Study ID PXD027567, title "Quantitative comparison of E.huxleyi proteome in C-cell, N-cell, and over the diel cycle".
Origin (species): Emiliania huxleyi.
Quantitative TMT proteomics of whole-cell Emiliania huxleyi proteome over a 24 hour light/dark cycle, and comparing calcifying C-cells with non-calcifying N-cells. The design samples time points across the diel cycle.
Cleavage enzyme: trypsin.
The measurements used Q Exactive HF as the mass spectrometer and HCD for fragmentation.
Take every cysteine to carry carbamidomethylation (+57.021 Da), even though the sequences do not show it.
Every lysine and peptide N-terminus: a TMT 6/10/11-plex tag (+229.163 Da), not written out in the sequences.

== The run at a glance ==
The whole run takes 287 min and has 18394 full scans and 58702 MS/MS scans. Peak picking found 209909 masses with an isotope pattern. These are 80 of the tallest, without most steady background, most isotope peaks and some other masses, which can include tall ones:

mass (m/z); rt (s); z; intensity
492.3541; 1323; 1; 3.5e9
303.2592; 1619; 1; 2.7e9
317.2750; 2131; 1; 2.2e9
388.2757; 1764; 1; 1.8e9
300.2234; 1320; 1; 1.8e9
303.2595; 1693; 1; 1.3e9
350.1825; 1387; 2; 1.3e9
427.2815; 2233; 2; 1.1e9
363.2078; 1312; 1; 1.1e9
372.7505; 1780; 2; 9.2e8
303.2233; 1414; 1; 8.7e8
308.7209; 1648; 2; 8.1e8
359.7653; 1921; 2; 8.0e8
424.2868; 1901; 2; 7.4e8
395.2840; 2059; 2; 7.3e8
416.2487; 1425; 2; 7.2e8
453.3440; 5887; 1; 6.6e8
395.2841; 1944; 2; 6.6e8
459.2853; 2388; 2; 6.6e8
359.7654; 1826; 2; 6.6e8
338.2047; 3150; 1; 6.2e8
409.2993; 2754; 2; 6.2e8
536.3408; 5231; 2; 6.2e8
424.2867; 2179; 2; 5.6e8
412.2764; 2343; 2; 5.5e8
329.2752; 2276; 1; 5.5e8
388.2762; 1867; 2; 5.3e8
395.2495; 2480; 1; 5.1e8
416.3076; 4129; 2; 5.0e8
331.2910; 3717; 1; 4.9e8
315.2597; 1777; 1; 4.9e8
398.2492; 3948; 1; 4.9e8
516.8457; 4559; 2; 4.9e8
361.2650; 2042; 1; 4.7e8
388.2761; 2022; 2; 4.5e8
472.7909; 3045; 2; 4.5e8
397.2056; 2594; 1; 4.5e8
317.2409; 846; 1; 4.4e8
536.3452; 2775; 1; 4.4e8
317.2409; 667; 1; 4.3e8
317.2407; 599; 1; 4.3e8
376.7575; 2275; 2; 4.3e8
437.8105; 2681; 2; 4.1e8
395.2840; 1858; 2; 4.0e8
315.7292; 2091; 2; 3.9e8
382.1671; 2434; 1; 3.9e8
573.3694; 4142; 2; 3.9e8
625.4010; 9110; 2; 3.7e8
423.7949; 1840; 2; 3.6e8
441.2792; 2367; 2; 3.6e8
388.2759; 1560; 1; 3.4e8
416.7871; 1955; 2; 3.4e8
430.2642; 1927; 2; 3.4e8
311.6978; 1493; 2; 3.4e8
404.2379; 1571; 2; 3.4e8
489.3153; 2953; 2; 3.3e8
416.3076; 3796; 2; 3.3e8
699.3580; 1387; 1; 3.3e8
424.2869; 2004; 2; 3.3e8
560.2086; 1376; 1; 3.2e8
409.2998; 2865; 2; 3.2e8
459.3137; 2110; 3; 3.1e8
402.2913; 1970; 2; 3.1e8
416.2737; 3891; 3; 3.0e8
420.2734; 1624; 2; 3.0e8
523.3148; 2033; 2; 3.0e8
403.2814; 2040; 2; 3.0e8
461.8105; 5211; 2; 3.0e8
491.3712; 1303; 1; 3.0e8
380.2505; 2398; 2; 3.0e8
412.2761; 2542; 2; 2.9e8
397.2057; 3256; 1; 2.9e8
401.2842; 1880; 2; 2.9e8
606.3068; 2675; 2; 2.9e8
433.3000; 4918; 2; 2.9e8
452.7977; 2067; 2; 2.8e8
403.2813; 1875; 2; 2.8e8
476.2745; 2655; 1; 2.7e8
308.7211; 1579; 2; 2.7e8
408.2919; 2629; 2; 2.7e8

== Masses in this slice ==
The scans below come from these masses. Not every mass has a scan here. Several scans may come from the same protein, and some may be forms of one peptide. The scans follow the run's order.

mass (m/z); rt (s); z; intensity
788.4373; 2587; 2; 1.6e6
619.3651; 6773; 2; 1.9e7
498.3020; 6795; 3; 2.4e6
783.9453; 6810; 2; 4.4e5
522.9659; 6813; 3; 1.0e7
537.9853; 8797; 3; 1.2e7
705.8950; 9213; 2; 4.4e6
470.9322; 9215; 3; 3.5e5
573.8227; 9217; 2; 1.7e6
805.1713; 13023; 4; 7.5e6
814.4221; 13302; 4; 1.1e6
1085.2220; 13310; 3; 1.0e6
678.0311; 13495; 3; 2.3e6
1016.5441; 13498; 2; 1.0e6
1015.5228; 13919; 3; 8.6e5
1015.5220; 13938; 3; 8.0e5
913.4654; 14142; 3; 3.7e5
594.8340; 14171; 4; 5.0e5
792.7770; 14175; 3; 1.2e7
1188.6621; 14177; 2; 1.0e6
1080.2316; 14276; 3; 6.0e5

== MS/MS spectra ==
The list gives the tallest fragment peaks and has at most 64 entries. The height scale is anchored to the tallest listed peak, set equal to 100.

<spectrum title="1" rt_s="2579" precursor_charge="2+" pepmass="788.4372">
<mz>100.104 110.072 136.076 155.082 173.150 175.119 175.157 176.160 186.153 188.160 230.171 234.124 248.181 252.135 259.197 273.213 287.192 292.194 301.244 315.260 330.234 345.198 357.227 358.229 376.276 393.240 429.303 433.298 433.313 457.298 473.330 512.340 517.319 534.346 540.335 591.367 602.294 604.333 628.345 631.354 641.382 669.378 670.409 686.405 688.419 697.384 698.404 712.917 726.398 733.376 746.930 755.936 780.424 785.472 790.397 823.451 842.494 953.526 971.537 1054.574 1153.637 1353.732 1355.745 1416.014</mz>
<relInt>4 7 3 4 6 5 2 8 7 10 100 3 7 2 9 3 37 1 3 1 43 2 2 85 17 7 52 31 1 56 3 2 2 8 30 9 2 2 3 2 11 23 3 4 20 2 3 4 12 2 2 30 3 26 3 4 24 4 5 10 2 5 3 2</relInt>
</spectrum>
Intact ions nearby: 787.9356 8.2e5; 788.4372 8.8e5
Peptide: GAVM[+15.9949]EGPPGTGK selected as M+1
Certainty: confident
Matched peaks: int GP at 155.082; cleaved tag at 230.171; int GPP at 252.135; a1 at 259.197; b1 at 287.192; a2 at 330.234; b2 at 358.229; y1 at 376.276; y6++ at 393.240; a3 at 429.303; y2 at 433.298; b3 at 457.298; y3-NH3 at 517.319; y3 at 534.346; b4-CH4SO at 540.335; y4 at 591.367; b4 at 604.333; b5-CH4SO at 669.378; y5-H2O at 670.409; y5 at 688.419; b6-CH4SO at 726.398; b5 at 733.376; parent-CH4SO++ at 755.936; y6 at 785.472; b6 at 790.397; b7-CH4SO at 823.451; y7 at 842.494; y8-H2O at 953.526; y8 at 971.537; y9-CH4SO at 1054.574; y10-CH4SO at 1153.637

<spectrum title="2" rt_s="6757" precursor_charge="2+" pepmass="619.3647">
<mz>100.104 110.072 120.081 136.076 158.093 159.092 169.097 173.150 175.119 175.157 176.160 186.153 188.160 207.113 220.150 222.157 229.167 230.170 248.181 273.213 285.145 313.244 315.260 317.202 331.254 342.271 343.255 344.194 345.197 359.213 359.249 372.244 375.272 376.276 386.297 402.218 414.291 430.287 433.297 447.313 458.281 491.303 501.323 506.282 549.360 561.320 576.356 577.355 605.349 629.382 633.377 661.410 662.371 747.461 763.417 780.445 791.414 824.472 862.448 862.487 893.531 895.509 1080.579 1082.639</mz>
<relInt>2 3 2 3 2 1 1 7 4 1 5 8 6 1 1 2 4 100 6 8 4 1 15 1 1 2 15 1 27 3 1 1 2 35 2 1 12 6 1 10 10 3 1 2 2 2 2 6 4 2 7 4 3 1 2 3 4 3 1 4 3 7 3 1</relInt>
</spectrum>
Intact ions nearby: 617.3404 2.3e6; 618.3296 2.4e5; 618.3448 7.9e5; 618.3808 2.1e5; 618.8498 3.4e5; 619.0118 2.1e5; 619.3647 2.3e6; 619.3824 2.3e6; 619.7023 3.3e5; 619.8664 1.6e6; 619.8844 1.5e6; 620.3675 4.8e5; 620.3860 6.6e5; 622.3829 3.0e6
Peptide: DLFGEAK
Certainty: confident
Matched peaks: imm(F) at 120.081; cleaved tag at 230.170; a1 at 317.202; b1 at 345.197; y1-NH3 at 359.249; y1 at 376.276; a2 at 430.287; y2 at 447.313; b2 at 458.281; y3 at 576.356; a3 at 577.355; b3 at 605.349; y4 at 633.377; b4 at 662.371; y5-NH3 at 763.417; y5 at 780.445; b5 at 791.414; b6 at 862.448; y6 at 893.531

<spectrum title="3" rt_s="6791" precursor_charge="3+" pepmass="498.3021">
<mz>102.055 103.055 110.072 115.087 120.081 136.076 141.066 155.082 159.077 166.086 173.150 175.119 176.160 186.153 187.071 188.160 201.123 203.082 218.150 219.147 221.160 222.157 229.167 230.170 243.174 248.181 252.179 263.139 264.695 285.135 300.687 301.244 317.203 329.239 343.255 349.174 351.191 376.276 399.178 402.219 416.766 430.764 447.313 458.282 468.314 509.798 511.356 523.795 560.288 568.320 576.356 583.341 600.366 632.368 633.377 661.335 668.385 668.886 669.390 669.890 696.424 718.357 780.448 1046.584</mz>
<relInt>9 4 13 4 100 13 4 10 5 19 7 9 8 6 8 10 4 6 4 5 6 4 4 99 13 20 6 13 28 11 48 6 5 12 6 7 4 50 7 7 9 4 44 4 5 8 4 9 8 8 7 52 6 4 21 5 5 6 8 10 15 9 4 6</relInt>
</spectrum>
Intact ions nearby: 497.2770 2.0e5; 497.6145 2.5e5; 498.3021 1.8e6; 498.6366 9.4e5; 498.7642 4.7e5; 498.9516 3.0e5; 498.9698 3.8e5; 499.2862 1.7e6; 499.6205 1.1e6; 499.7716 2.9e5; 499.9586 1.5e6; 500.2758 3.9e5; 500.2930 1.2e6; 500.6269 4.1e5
Against scan 2, this peptide measures about 255.17 Da heavier. The peaks in common include scan 2's y1, y2, y3, y4 and y5. Moved by the same mass: scan 2's b1 to 600.366 (b3 here), b5 to 1046.584 (b7 here).
Peptide: VRDLFGEAK
Certainty: confident
Matched peaks: imm(E) at 102.055; imm(F) at 120.081; int GE-CO at 159.077; int GE at 187.071; cleaved tag at 230.170; b2++ at 243.174; b3++ at 300.687; a1 at 301.244; b1 at 329.239; y1 at 376.276; b5++ at 430.764; y2 at 447.313; b2-NH3 at 468.314; b7++ at 523.795; y3 at 576.356; b3-NH3 at 583.341; b3 at 600.366; y4 at 633.377; b4-NH3 at 696.424; y5 at 780.448; b7 at 1046.584

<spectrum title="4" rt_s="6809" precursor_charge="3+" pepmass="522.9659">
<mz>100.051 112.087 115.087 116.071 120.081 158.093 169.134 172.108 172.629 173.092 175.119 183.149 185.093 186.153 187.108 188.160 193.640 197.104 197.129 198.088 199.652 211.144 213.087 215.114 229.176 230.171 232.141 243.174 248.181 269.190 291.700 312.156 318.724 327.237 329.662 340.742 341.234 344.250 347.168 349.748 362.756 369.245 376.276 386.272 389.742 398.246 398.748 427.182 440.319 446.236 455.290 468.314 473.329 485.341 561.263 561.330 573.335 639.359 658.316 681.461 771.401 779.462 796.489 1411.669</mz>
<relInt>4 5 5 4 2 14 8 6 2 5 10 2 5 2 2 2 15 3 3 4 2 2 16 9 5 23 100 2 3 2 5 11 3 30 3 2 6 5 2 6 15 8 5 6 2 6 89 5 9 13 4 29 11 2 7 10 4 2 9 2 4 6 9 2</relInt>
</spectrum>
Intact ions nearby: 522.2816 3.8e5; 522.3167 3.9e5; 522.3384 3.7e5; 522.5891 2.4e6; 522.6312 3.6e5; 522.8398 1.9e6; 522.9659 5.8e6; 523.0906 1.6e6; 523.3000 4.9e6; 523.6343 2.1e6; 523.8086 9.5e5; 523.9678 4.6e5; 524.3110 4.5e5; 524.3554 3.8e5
Peptide: RVPVDLPDVDGR
Certainty: confident
Matched peaks: imm(R-NH3) at 112.087; y1-NH3 at 158.093; int VP-CO at 169.134; y1 at 175.119; int LP-CO at 183.149; int PD-CO at 185.093; b1++ at 193.640; int VP at 197.129; int LP at 211.144; int PD at 213.087; y2-NH3 at 215.114; cleaved tag at 230.171; y2 at 232.141; b2++ at 243.174; b3++ at 291.700; int PVD at 312.156; y6++ at 329.662; b4++ at 341.234; y3 at 347.168; b1 at 386.272; b5-H2O++ at 389.742; b5++ at 398.748; int PDVD at 427.182; y4 at 446.236; b6++ at 455.290; b2-NH3 at 468.314; b2 at 485.341; y5 at 561.263; b8++ at 561.330; y6 at 658.316; b4 at 681.461; y7 at 771.401; b5-NH3 at 779.462; b5 at 796.489

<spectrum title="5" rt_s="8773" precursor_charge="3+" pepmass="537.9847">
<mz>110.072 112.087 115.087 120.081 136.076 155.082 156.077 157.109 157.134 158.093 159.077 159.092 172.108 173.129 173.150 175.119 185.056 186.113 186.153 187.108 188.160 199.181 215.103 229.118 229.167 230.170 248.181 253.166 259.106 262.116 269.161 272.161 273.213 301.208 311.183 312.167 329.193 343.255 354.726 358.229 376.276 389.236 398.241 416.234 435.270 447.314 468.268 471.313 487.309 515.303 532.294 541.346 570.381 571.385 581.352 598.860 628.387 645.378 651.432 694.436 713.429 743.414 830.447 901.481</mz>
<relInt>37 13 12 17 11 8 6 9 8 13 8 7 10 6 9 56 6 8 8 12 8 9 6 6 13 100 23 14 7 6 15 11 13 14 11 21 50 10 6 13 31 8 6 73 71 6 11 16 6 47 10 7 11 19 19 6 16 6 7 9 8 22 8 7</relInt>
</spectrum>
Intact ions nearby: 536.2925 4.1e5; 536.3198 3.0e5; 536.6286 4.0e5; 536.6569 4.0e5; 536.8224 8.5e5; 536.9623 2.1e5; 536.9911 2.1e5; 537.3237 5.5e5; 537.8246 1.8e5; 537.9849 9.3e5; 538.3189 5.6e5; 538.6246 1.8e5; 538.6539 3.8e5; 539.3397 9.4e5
Peptide: ADVLDSALLRPGR
Certainty: confident
Matched peaks: imm(R-NH3) at 112.087; int PG at 155.082; y1-H2O at 157.109; y1-NH3 at 158.093; int SA at 159.077; y1 at 175.119; int DV-CO at 187.108; int DV at 215.103; int LD at 229.118; cleaved tag at 230.170; int SAL at 272.161; a1 at 273.213; b1 at 301.208; y3-H2O at 311.183; y3-NH3 at 312.167; y3 at 329.193; b2 at 416.234; y8++ at 435.270; y4-NH3 at 468.268; a3 at 487.309; b3 at 515.303; y5-NH3 at 581.352; y11++ at 598.860; b4 at 628.387; y6-NH3 at 694.436; b5 at 743.414; b6 at 830.447; b7 at 901.481

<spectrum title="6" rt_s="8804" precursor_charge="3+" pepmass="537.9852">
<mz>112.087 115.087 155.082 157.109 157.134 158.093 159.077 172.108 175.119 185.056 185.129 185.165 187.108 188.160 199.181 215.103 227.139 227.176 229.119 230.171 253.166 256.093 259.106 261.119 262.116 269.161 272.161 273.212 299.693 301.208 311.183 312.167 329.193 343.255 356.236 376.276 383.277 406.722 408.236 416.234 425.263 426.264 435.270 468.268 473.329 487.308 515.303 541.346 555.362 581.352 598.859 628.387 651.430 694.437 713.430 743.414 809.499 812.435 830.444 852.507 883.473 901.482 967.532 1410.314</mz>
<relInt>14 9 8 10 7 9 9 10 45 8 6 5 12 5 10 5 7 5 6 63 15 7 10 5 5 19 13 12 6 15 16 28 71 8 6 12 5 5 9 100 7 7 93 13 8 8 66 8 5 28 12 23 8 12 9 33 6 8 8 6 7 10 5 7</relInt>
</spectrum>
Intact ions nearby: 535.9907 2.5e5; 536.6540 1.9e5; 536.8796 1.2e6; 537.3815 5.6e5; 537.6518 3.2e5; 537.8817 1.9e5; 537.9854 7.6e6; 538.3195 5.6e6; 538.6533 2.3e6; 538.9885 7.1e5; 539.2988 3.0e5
Same precursor as scan 5. Recurring here: scan 5's b4, b5, b6, b7, y1, y3, y8++ and y11++.
Peptide: ADVLDSALLRPGR
Certainty: confident
Matched peaks: imm(R-NH3) at 112.087; int PG at 155.082; y1-H2O at 157.109; int AL-CO at 157.134; y1-NH3 at 158.093; int SA at 159.077; y1 at 175.119; int AL at 185.129; int DV-CO at 187.108; int LL-CO at 199.181; int DV at 215.103; int LL at 227.176; int LD at 229.119; cleaved tag at 230.171; int SAL at 272.161; a1 at 273.212; y5++ at 299.693; b1 at 301.208; y3-H2O at 311.183; y3-NH3 at 312.167; y3 at 329.193; y6++ at 356.236; int LLR at 383.277; b2 at 416.234; y8-H2O++ at 426.264; y8++ at 435.270; y4-NH3 at 468.268; a3 at 487.308; b3 at 515.303; y5-NH3 at 581.352; y11++ at 598.859; b4 at 628.387; y6-NH3 at 694.437; b5 at 743.414; b6-H2O at 812.435; b6 at 830.444; y8-NH3 at 852.507; b7-H2O at 883.473; b7 at 901.482; y9-NH3 at 967.532

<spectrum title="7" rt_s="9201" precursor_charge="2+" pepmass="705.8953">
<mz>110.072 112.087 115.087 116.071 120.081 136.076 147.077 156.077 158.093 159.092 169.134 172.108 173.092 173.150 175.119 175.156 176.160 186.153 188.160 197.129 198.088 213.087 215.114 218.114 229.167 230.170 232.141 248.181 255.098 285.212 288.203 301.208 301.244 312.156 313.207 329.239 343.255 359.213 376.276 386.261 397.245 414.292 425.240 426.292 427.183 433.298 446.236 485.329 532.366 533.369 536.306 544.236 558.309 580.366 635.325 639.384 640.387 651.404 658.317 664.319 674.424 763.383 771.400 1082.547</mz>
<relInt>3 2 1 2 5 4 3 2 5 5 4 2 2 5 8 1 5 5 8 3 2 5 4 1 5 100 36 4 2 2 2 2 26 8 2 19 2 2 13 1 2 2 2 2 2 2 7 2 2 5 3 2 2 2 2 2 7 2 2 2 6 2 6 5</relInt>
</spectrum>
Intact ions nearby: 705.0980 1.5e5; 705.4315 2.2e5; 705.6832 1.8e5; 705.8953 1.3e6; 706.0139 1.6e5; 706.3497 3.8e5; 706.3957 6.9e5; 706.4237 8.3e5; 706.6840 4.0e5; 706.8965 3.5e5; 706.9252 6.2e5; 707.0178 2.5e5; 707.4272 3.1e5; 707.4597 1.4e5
Against scan 4, this peptide measures about 156.10 Da lighter. Shared peaks include scan 4's y1, y2, y4, y6 and y7. Moved by the same mass: scan 4's b2 to 329.239 (b1 here), b5 to 640.387 (b4 here).
Peptide: VPVDLPDVDGR
Certainty: confident
Matched peaks: imm(R-NH3) at 112.087; y1-NH3 at 158.093; y1 at 175.119; y2-NH3 at 215.114; cleaved tag at 230.170; y2 at 232.141; a1 at 301.244; int PVD at 312.156; b1 at 329.239; int PVDL at 425.240; b2 at 426.292; int PDVD at 427.183; y4 at 446.236; y5-NH3 at 544.236; b4 at 640.387; y6 at 658.317; y7 at 771.400; y10 at 1082.547

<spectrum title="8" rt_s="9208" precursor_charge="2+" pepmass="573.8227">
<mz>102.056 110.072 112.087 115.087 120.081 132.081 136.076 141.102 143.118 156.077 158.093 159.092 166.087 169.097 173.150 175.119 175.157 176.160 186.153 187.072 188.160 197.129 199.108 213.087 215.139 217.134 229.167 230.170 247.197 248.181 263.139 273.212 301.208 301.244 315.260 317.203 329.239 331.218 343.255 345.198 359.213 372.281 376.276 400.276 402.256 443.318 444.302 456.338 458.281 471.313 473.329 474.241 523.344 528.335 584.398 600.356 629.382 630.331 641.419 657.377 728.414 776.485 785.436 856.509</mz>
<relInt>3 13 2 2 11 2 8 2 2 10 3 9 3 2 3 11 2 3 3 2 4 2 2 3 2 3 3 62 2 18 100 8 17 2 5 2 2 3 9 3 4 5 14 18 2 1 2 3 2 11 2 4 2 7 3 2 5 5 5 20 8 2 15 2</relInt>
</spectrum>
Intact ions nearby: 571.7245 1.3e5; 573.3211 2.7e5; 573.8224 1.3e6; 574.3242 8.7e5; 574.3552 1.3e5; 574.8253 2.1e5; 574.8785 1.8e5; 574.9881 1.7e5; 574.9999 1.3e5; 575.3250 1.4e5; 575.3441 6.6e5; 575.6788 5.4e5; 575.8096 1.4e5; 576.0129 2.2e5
Peptide: AVAGEAGVPF
Certainty: confident
Matched peaks: imm(E) at 102.056; imm(F) at 120.081; y1 at 166.087; int GE at 187.072; int VP at 197.129; cleaved tag at 230.170; y2 at 263.139; a1 at 273.212; b1 at 301.208; a2 at 372.281; b2 at 400.276; a3 at 443.318; b3 at 471.313; b4 at 528.335; a5 at 629.382; b5 at 657.377; b6 at 728.414; b7 at 785.436

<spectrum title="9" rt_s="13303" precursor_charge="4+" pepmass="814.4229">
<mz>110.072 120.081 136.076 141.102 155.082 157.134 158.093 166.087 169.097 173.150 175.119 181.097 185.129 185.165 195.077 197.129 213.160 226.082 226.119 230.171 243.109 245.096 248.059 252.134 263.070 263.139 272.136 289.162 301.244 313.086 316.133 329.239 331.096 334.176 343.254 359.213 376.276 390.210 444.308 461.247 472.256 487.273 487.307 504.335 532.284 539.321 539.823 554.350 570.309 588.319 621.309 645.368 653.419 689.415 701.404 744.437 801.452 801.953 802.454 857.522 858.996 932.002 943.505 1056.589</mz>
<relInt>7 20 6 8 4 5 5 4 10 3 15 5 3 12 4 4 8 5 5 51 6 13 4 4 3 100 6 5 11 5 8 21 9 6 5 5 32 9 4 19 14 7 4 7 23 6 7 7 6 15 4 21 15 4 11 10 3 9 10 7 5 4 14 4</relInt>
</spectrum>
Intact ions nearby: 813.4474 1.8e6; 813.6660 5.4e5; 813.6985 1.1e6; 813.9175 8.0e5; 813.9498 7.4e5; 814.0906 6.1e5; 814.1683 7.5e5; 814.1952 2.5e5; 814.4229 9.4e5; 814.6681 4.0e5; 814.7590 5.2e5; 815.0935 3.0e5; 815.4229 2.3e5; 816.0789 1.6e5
Peptide: EQTLNQILTEM[+15.9949]DGFDGNSGVIVLAATNR selected as M+3
Certainty: likely
Alternatives: EQTLNQILTEM[+15.9949]DGFDGNSGVLVLAATNR selected as M+3 [unlikely]
The sequence fits with Ile and with Leu.
Matched peaks (best match): imm(F) at 120.081; y1-NH3 at 158.093; y1 at 175.119; cleaved tag at 230.171; y2-NH3 at 272.136; y2 at 289.162; b1 at 359.213; y3 at 390.210; y4 at 461.247; b2 at 487.273; y5 at 532.284; b3-H2O at 570.309; b3 at 588.319; y6 at 645.368; b4 at 701.404; y7 at 744.437; y8 at 857.522; b6 at 943.505; b7 at 1056.589

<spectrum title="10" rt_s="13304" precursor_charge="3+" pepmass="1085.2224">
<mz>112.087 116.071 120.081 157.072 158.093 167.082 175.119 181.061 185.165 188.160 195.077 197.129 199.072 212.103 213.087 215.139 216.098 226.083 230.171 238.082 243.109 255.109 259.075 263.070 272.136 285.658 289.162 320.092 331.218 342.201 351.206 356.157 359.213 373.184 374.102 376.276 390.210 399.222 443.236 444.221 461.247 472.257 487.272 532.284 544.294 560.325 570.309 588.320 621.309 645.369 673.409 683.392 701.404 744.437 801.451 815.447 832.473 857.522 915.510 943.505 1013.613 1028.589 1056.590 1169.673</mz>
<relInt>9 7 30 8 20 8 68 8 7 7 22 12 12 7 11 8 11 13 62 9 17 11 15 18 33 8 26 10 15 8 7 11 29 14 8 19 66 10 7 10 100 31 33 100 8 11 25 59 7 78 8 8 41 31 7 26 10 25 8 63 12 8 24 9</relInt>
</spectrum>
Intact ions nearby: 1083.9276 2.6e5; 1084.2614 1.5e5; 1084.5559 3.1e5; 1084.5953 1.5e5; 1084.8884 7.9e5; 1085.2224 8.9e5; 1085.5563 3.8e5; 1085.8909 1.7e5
Peptide: EQTLNQILTEM[+15.9949]DGFDGNSGVIVLAATNR selected as M+2
Certainty: likely
Alternatives: EQTLNQILTEM[+15.9949]DGFDGNSGVLVLAATNR selected as M+2 [unlikely]
The sequence fits with Ile and with Leu.
Matched peaks (best match): imm(R-NH3) at 112.087; imm(F) at 120.081; y1-NH3 at 158.093; y1 at 175.119; int TL-H2O at 197.129; int TL at 215.139; int TN at 216.098; cleaved tag at 230.171; int NQ at 243.109; int M[+15.9949]D at 263.070; y2-NH3 at 272.136; y2 at 289.162; int M[+15.9949]DG at 320.092; a1 at 331.218; b1 at 359.213; y3-NH3 at 373.184; y3 at 390.210; y4-H2O at 443.236; y4-NH3 at 444.221; y4 at 461.247; b2 at 487.272; y5 at 532.284; a3 at 560.325; b3-H2O at 570.309; b3 at 588.320; y6 at 645.369; a4 at 673.409; b4-H2O at 683.392; b4 at 701.404; y7 at 744.437; b5 at 815.447; y8 at 857.522; a6 at 915.510; b6 at 943.505; y10 at 1013.613; a7 at 1028.589; b7 at 1056.590; b8 at 1169.673

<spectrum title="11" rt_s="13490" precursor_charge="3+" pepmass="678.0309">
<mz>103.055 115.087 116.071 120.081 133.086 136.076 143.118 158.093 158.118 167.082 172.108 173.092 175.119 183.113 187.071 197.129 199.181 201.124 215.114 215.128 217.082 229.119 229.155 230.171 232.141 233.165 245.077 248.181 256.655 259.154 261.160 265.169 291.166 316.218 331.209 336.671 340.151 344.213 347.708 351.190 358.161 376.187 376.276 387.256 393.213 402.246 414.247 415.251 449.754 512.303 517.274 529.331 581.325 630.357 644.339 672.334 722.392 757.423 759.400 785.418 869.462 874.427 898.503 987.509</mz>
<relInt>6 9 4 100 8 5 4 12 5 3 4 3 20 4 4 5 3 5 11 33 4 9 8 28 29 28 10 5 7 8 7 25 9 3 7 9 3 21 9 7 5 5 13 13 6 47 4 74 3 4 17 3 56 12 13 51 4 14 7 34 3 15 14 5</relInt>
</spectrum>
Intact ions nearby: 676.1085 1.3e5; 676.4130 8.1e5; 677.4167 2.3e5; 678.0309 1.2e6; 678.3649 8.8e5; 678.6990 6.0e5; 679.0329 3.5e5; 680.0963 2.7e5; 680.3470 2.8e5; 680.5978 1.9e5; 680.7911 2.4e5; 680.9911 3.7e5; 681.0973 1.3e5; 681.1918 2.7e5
Peptide: NAPCIIFIDEIDAVGR
Certainty: probable
Alternatives: NAPCLIFIDEIDAVGR [unlikely]
The sequence fits with Ile and with Leu.
Matched peaks (best match): imm(F) at 120.081; y1-NH3 at 158.093; y1 at 175.119; int DA at 187.071; int ID-CO at 201.124; y2-NH3 at 215.114; int DE-CO at 217.082; int ID at 229.119; cleaved tag at 230.171; y2 at 232.141; int IF-CO at 233.165; int DE at 245.077; int IF at 261.160; a1 at 316.218; y3 at 331.209; int IDE-H2O at 340.151; b1 at 344.213; int IDE at 358.161; int FID at 376.187; a2 at 387.256; y4 at 402.246; b2 at 415.251; b3 at 512.303; y5 at 517.274; y6 at 630.357; a4 at 644.339; b4 at 672.334; a5 at 757.423; y7 at 759.400; b5 at 785.418; y8 at 874.427; b6 at 898.503; y9 at 987.509

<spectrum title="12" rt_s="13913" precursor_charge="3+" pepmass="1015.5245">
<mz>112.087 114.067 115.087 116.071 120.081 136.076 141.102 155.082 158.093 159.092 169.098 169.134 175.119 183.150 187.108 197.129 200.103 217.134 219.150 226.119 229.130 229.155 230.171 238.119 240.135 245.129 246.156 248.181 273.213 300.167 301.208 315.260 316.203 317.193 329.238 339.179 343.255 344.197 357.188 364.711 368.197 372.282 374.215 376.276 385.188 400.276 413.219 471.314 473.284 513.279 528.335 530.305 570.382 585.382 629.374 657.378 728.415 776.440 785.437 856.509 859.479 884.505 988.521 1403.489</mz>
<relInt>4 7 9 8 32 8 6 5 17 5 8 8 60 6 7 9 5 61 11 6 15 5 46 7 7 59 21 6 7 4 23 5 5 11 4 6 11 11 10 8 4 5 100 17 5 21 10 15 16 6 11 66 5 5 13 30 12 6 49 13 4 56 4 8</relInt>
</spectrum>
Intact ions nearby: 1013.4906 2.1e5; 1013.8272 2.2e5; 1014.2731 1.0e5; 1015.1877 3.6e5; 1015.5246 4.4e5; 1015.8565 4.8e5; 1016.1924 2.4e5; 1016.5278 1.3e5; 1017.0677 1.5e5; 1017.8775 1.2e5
Peptide: AVAGEAGVPFVSASGSEFVEM[+15.9949]FVGVGAAR selected as M+1
Certainty: confident
Matched peaks: imm(R-NH3) at 112.087; imm(F) at 120.081; y1-NH3 at 158.093; int VS-H2O at 169.098; int VP-CO at 169.134; y1 at 175.119; int VS at 187.108; int VP at 197.129; int GAA at 200.103; int PF-CO at 217.134; y2-NH3 at 229.130; cleaved tag at 230.171; int PF at 245.129; y2 at 246.156; a1 at 273.213; y3-NH3 at 300.167; b1 at 301.208; y3 at 317.193; int VPF at 344.197; y4-NH3 at 357.188; a2 at 372.282; y4 at 374.215; b2 at 400.276; b3 at 471.314; y5 at 473.284; y6-NH3 at 513.279; b4 at 528.335; y6 at 530.305; y7 at 629.374; b5 at 657.378; b6 at 728.415; y8 at 776.440; b7 at 785.437; a8 at 856.509; y9-CH4SO at 859.479; b8 at 884.505; y10-CH4SO at 988.521

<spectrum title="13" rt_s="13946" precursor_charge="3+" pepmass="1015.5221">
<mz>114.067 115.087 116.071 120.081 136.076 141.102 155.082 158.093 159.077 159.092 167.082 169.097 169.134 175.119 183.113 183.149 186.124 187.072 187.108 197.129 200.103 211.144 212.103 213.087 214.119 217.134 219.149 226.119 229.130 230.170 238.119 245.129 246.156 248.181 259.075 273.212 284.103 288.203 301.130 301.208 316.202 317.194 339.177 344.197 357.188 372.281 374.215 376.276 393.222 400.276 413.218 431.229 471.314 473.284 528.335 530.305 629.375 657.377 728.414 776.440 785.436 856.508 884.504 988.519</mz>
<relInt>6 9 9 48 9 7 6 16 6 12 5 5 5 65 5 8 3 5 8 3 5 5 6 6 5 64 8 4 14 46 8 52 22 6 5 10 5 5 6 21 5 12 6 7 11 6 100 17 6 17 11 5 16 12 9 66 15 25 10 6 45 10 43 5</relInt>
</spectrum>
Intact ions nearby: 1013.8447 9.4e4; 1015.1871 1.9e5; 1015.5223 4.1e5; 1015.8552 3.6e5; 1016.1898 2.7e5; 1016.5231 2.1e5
Peptide: AVAGEAGVPFVSASGSEFVEM[+15.9949]FVGVGAAR selected as M+1
Certainty: confident
Matched peaks: imm(F) at 120.081; y1-NH3 at 158.093; int SA at 159.077; int VS-H2O at 169.097; int VP-CO at 169.134; y1 at 175.119; int GE at 187.072; int VS at 187.108; int VP at 197.129; int GAA at 200.103; int GVG at 214.119; int PF-CO at 217.134; y2-NH3 at 229.130; cleaved tag at 230.170; int PF at 245.129; y2 at 246.156; a1 at 273.212; b1 at 301.208; y3 at 317.194; int VPF at 344.197; y4-NH3 at 357.188; a2 at 372.281; y4 at 374.215; b2 at 400.276; int PFVS at 431.229; b3 at 471.314; y5 at 473.284; b4 at 528.335; y6 at 530.305; y7 at 629.375; b5 at 657.377; b6 at 728.414; y8 at 776.440; b7 at 785.436; a8 at 856.508; b8 at 884.504; y10-CH4SO at 988.519

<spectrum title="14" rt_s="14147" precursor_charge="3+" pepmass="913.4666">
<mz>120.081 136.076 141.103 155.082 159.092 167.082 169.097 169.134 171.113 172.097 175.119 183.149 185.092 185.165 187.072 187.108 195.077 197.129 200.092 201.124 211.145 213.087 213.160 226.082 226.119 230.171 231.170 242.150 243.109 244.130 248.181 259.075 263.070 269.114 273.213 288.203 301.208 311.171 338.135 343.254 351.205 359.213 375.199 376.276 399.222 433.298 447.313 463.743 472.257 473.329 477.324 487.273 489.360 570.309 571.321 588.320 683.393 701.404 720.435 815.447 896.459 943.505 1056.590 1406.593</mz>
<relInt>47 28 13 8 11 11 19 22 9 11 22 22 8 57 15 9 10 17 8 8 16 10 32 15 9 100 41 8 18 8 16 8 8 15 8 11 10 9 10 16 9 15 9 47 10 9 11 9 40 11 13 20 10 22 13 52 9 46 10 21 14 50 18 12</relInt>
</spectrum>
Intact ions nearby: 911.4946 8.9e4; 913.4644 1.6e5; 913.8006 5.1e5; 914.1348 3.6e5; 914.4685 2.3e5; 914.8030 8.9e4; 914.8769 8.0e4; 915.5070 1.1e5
Peptide: EQTLNQILTEM[+15.9949]DGFDGNSGVIVL
Certainty: likely
Alternatives: EQTLNQILTEM[+15.9949]DGFDGNSGVLVL [unlikely]
The sequence fits with Ile and with Leu.
Matched peaks (best match): imm(F) at 120.081; y2-H2O at 213.160; int SGV-H2O at 226.119; cleaved tag at 230.171; y2 at 231.170; int SGV at 244.130; b1 at 359.213; b2 at 487.273; b3-H2O at 570.309; b3 at 588.320; b4-H2O at 683.393; b4 at 701.404; b5 at 815.447; b6 at 943.505; b7 at 1056.590

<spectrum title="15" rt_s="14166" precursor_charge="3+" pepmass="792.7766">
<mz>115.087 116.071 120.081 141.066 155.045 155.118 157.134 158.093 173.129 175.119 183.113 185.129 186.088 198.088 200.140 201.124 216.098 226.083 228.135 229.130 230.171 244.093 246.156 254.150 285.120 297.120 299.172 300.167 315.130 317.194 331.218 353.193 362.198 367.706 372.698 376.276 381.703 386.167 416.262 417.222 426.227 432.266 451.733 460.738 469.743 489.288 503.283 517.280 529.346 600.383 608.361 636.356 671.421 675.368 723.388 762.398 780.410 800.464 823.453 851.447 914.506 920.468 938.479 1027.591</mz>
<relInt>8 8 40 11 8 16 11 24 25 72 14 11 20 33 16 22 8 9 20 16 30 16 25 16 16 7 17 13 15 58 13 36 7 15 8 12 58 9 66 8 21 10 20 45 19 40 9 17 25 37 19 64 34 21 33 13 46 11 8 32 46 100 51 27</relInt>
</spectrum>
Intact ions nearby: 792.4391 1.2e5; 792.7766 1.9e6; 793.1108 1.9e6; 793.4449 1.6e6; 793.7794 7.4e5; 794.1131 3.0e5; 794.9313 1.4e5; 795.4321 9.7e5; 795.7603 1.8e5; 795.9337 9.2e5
Peptide: TTGFSGASLANLLNEAAIVAAR
Certainty: confident
Matched peaks: imm(F) at 120.081; int LA-CO at 157.134; y1-NH3 at 158.093; int SL-CO at 173.129; y1 at 175.119; int SL-H2O at 183.113; int LA at 185.129; int AN at 186.088; int SGA-H2O at 198.088; int NL-CO at 200.140; int SL at 201.124; int SGA at 216.098; int NE-H2O at 226.083; int NL at 228.135; y2-NH3 at 229.130; cleaved tag at 230.171; int NE at 244.093; y2 at 246.156; int NEA-H2O at 297.120; int LAN at 299.172; y3-NH3 at 300.167; int NEA at 315.130; y3 at 317.194; b1 at 331.218; int NEAA at 386.167; y4 at 416.262; b2 at 432.266; b3 at 489.288; y5 at 529.346; y6 at 600.383; a4 at 608.361; b4 at 636.356; y7 at 671.421; b5 at 723.388; b6-H2O at 762.398; b6 at 780.410; y8 at 800.464; a7 at 823.453; b7 at 851.447; y9 at 914.506; b8-H2O at 920.468; b8 at 938.479; y10 at 1027.591

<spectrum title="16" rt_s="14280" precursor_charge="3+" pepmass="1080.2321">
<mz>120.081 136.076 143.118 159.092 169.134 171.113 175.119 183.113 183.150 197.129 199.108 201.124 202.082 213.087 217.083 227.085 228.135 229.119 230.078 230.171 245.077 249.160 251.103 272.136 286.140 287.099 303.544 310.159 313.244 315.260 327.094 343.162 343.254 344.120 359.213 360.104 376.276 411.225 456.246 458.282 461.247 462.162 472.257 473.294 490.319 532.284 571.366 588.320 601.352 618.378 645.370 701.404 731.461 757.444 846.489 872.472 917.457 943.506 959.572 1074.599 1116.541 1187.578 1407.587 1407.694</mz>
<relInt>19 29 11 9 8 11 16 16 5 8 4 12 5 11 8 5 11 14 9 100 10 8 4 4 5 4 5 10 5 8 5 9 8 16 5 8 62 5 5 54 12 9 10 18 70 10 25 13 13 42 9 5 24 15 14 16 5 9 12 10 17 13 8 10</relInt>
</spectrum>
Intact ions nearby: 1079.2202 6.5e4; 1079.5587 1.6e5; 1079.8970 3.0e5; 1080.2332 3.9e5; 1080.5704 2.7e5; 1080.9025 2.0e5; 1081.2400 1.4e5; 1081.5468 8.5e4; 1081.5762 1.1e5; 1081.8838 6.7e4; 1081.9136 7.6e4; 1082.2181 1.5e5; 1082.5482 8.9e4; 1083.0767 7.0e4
Peptide: EQTLNQILTEMDGFDGNSGVIVLAATNR selected as M+3
Certainty: likely
Alternatives: EQTLNQILTEMDGFDGNSGVLVLAATNR selected as M+3 [unlikely]
The sequence fits with Ile and with Leu.
Matched peaks (best match): imm(F) at 120.081; y1 at 175.119; cleaved tag at 230.171; y2-NH3 at 272.136; b1 at 359.213; y4 at 461.247; y5 at 532.284; b3 at 588.320; y6 at 645.370; b4 at 701.404; b6 at 943.506

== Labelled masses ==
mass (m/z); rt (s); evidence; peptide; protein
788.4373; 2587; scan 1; GAVM[+15.9949]EGPPGTGK selected as M+1; ATP-dependent metalloprotease FtsH (R1BCR3)
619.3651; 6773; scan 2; DLFGEAK; ATP-dependent metalloprotease FtsH (R1BCR3)
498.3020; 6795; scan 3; VRDLFGEAK; ATP-dependent metalloprotease FtsH (R1BCR3)
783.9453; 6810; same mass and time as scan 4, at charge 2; RVPVDLPDVDGR; ATP-dependent metalloprotease FtsH (R1BCR3)
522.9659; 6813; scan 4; RVPVDLPDVDGR; ATP-dependent metalloprotease FtsH (R1BCR3)
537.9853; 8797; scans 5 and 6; ADVLDSALLRPGR; ATP-dependent metalloprotease FtsH (R1BCR3)
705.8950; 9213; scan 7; VPVDLPDVDGR; ATP-dependent metalloprotease FtsH (R1BCR3)
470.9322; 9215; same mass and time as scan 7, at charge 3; VPVDLPDVDGR; ATP-dependent metalloprotease FtsH (R1BCR3)
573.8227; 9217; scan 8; AVAGEAGVPF; ATP-dependent metalloprotease FtsH (R1BCR3)
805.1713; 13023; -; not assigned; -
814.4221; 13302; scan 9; EQTLNQILTEM[+15.9949]DGFDGNSGVIVLAATNR selected as M+3 (I or L uncertain); ATP-dependent metalloprotease FtsH (R1BCR3)
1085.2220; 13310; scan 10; EQTLNQILTEM[+15.9949]DGFDGNSGVIVLAATNR selected as M+2 (I or L uncertain); ATP-dependent metalloprotease FtsH (R1BCR3)
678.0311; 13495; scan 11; NAPCIIFIDEIDAVGR; ATP-dependent metalloprotease FtsH (R1BCR3)
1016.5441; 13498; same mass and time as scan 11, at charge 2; NAPCIIFIDEIDAVGR; ATP-dependent metalloprotease FtsH (R1BCR3)
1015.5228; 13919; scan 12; AVAGEAGVPFVSASGSEFVEM[+15.9949]FVGVGAAR selected as M+1; ATP-dependent metalloprotease FtsH (R1BCR3)
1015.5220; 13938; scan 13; AVAGEAGVPFVSASGSEFVEM[+15.9949]FVGVGAAR selected as M+1; ATP-dependent metalloprotease FtsH (R1BCR3)
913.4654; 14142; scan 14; EQTLNQILTEM[+15.9949]DGFDGNSGVIVL (I or L uncertain); ATP-dependent metalloprotease FtsH (R1BCR3)
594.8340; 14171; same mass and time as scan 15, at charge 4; TTGFSGASLANLLNEAAIVAAR; ATP-dependent metalloprotease FtsH (R1BCR3)
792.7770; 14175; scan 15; TTGFSGASLANLLNEAAIVAAR; ATP-dependent metalloprotease FtsH (R1BCR3)
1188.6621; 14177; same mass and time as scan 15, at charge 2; TTGFSGASLANLLNEAAIVAAR; ATP-dependent metalloprotease FtsH (R1BCR3)
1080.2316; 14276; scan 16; EQTLNQILTEMDGFDGNSGVIVLAATNR selected as M+3 (I or L uncertain); ATP-dependent metalloprotease FtsH (R1BCR3)

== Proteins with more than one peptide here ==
- Scans 1, 2, 3, 4, 5, 6, 7, 8, 9, 10, 11, 12, 13, 14, 15 and 16: 12 peptides of ATP-dependent metalloprotease FtsH (EMIHUDRAFT_416950, R1BCR3). These scans cover residues 238-249, 255-292, 294-309, 326-366, 370-381 and 407-428 of its 669 residues.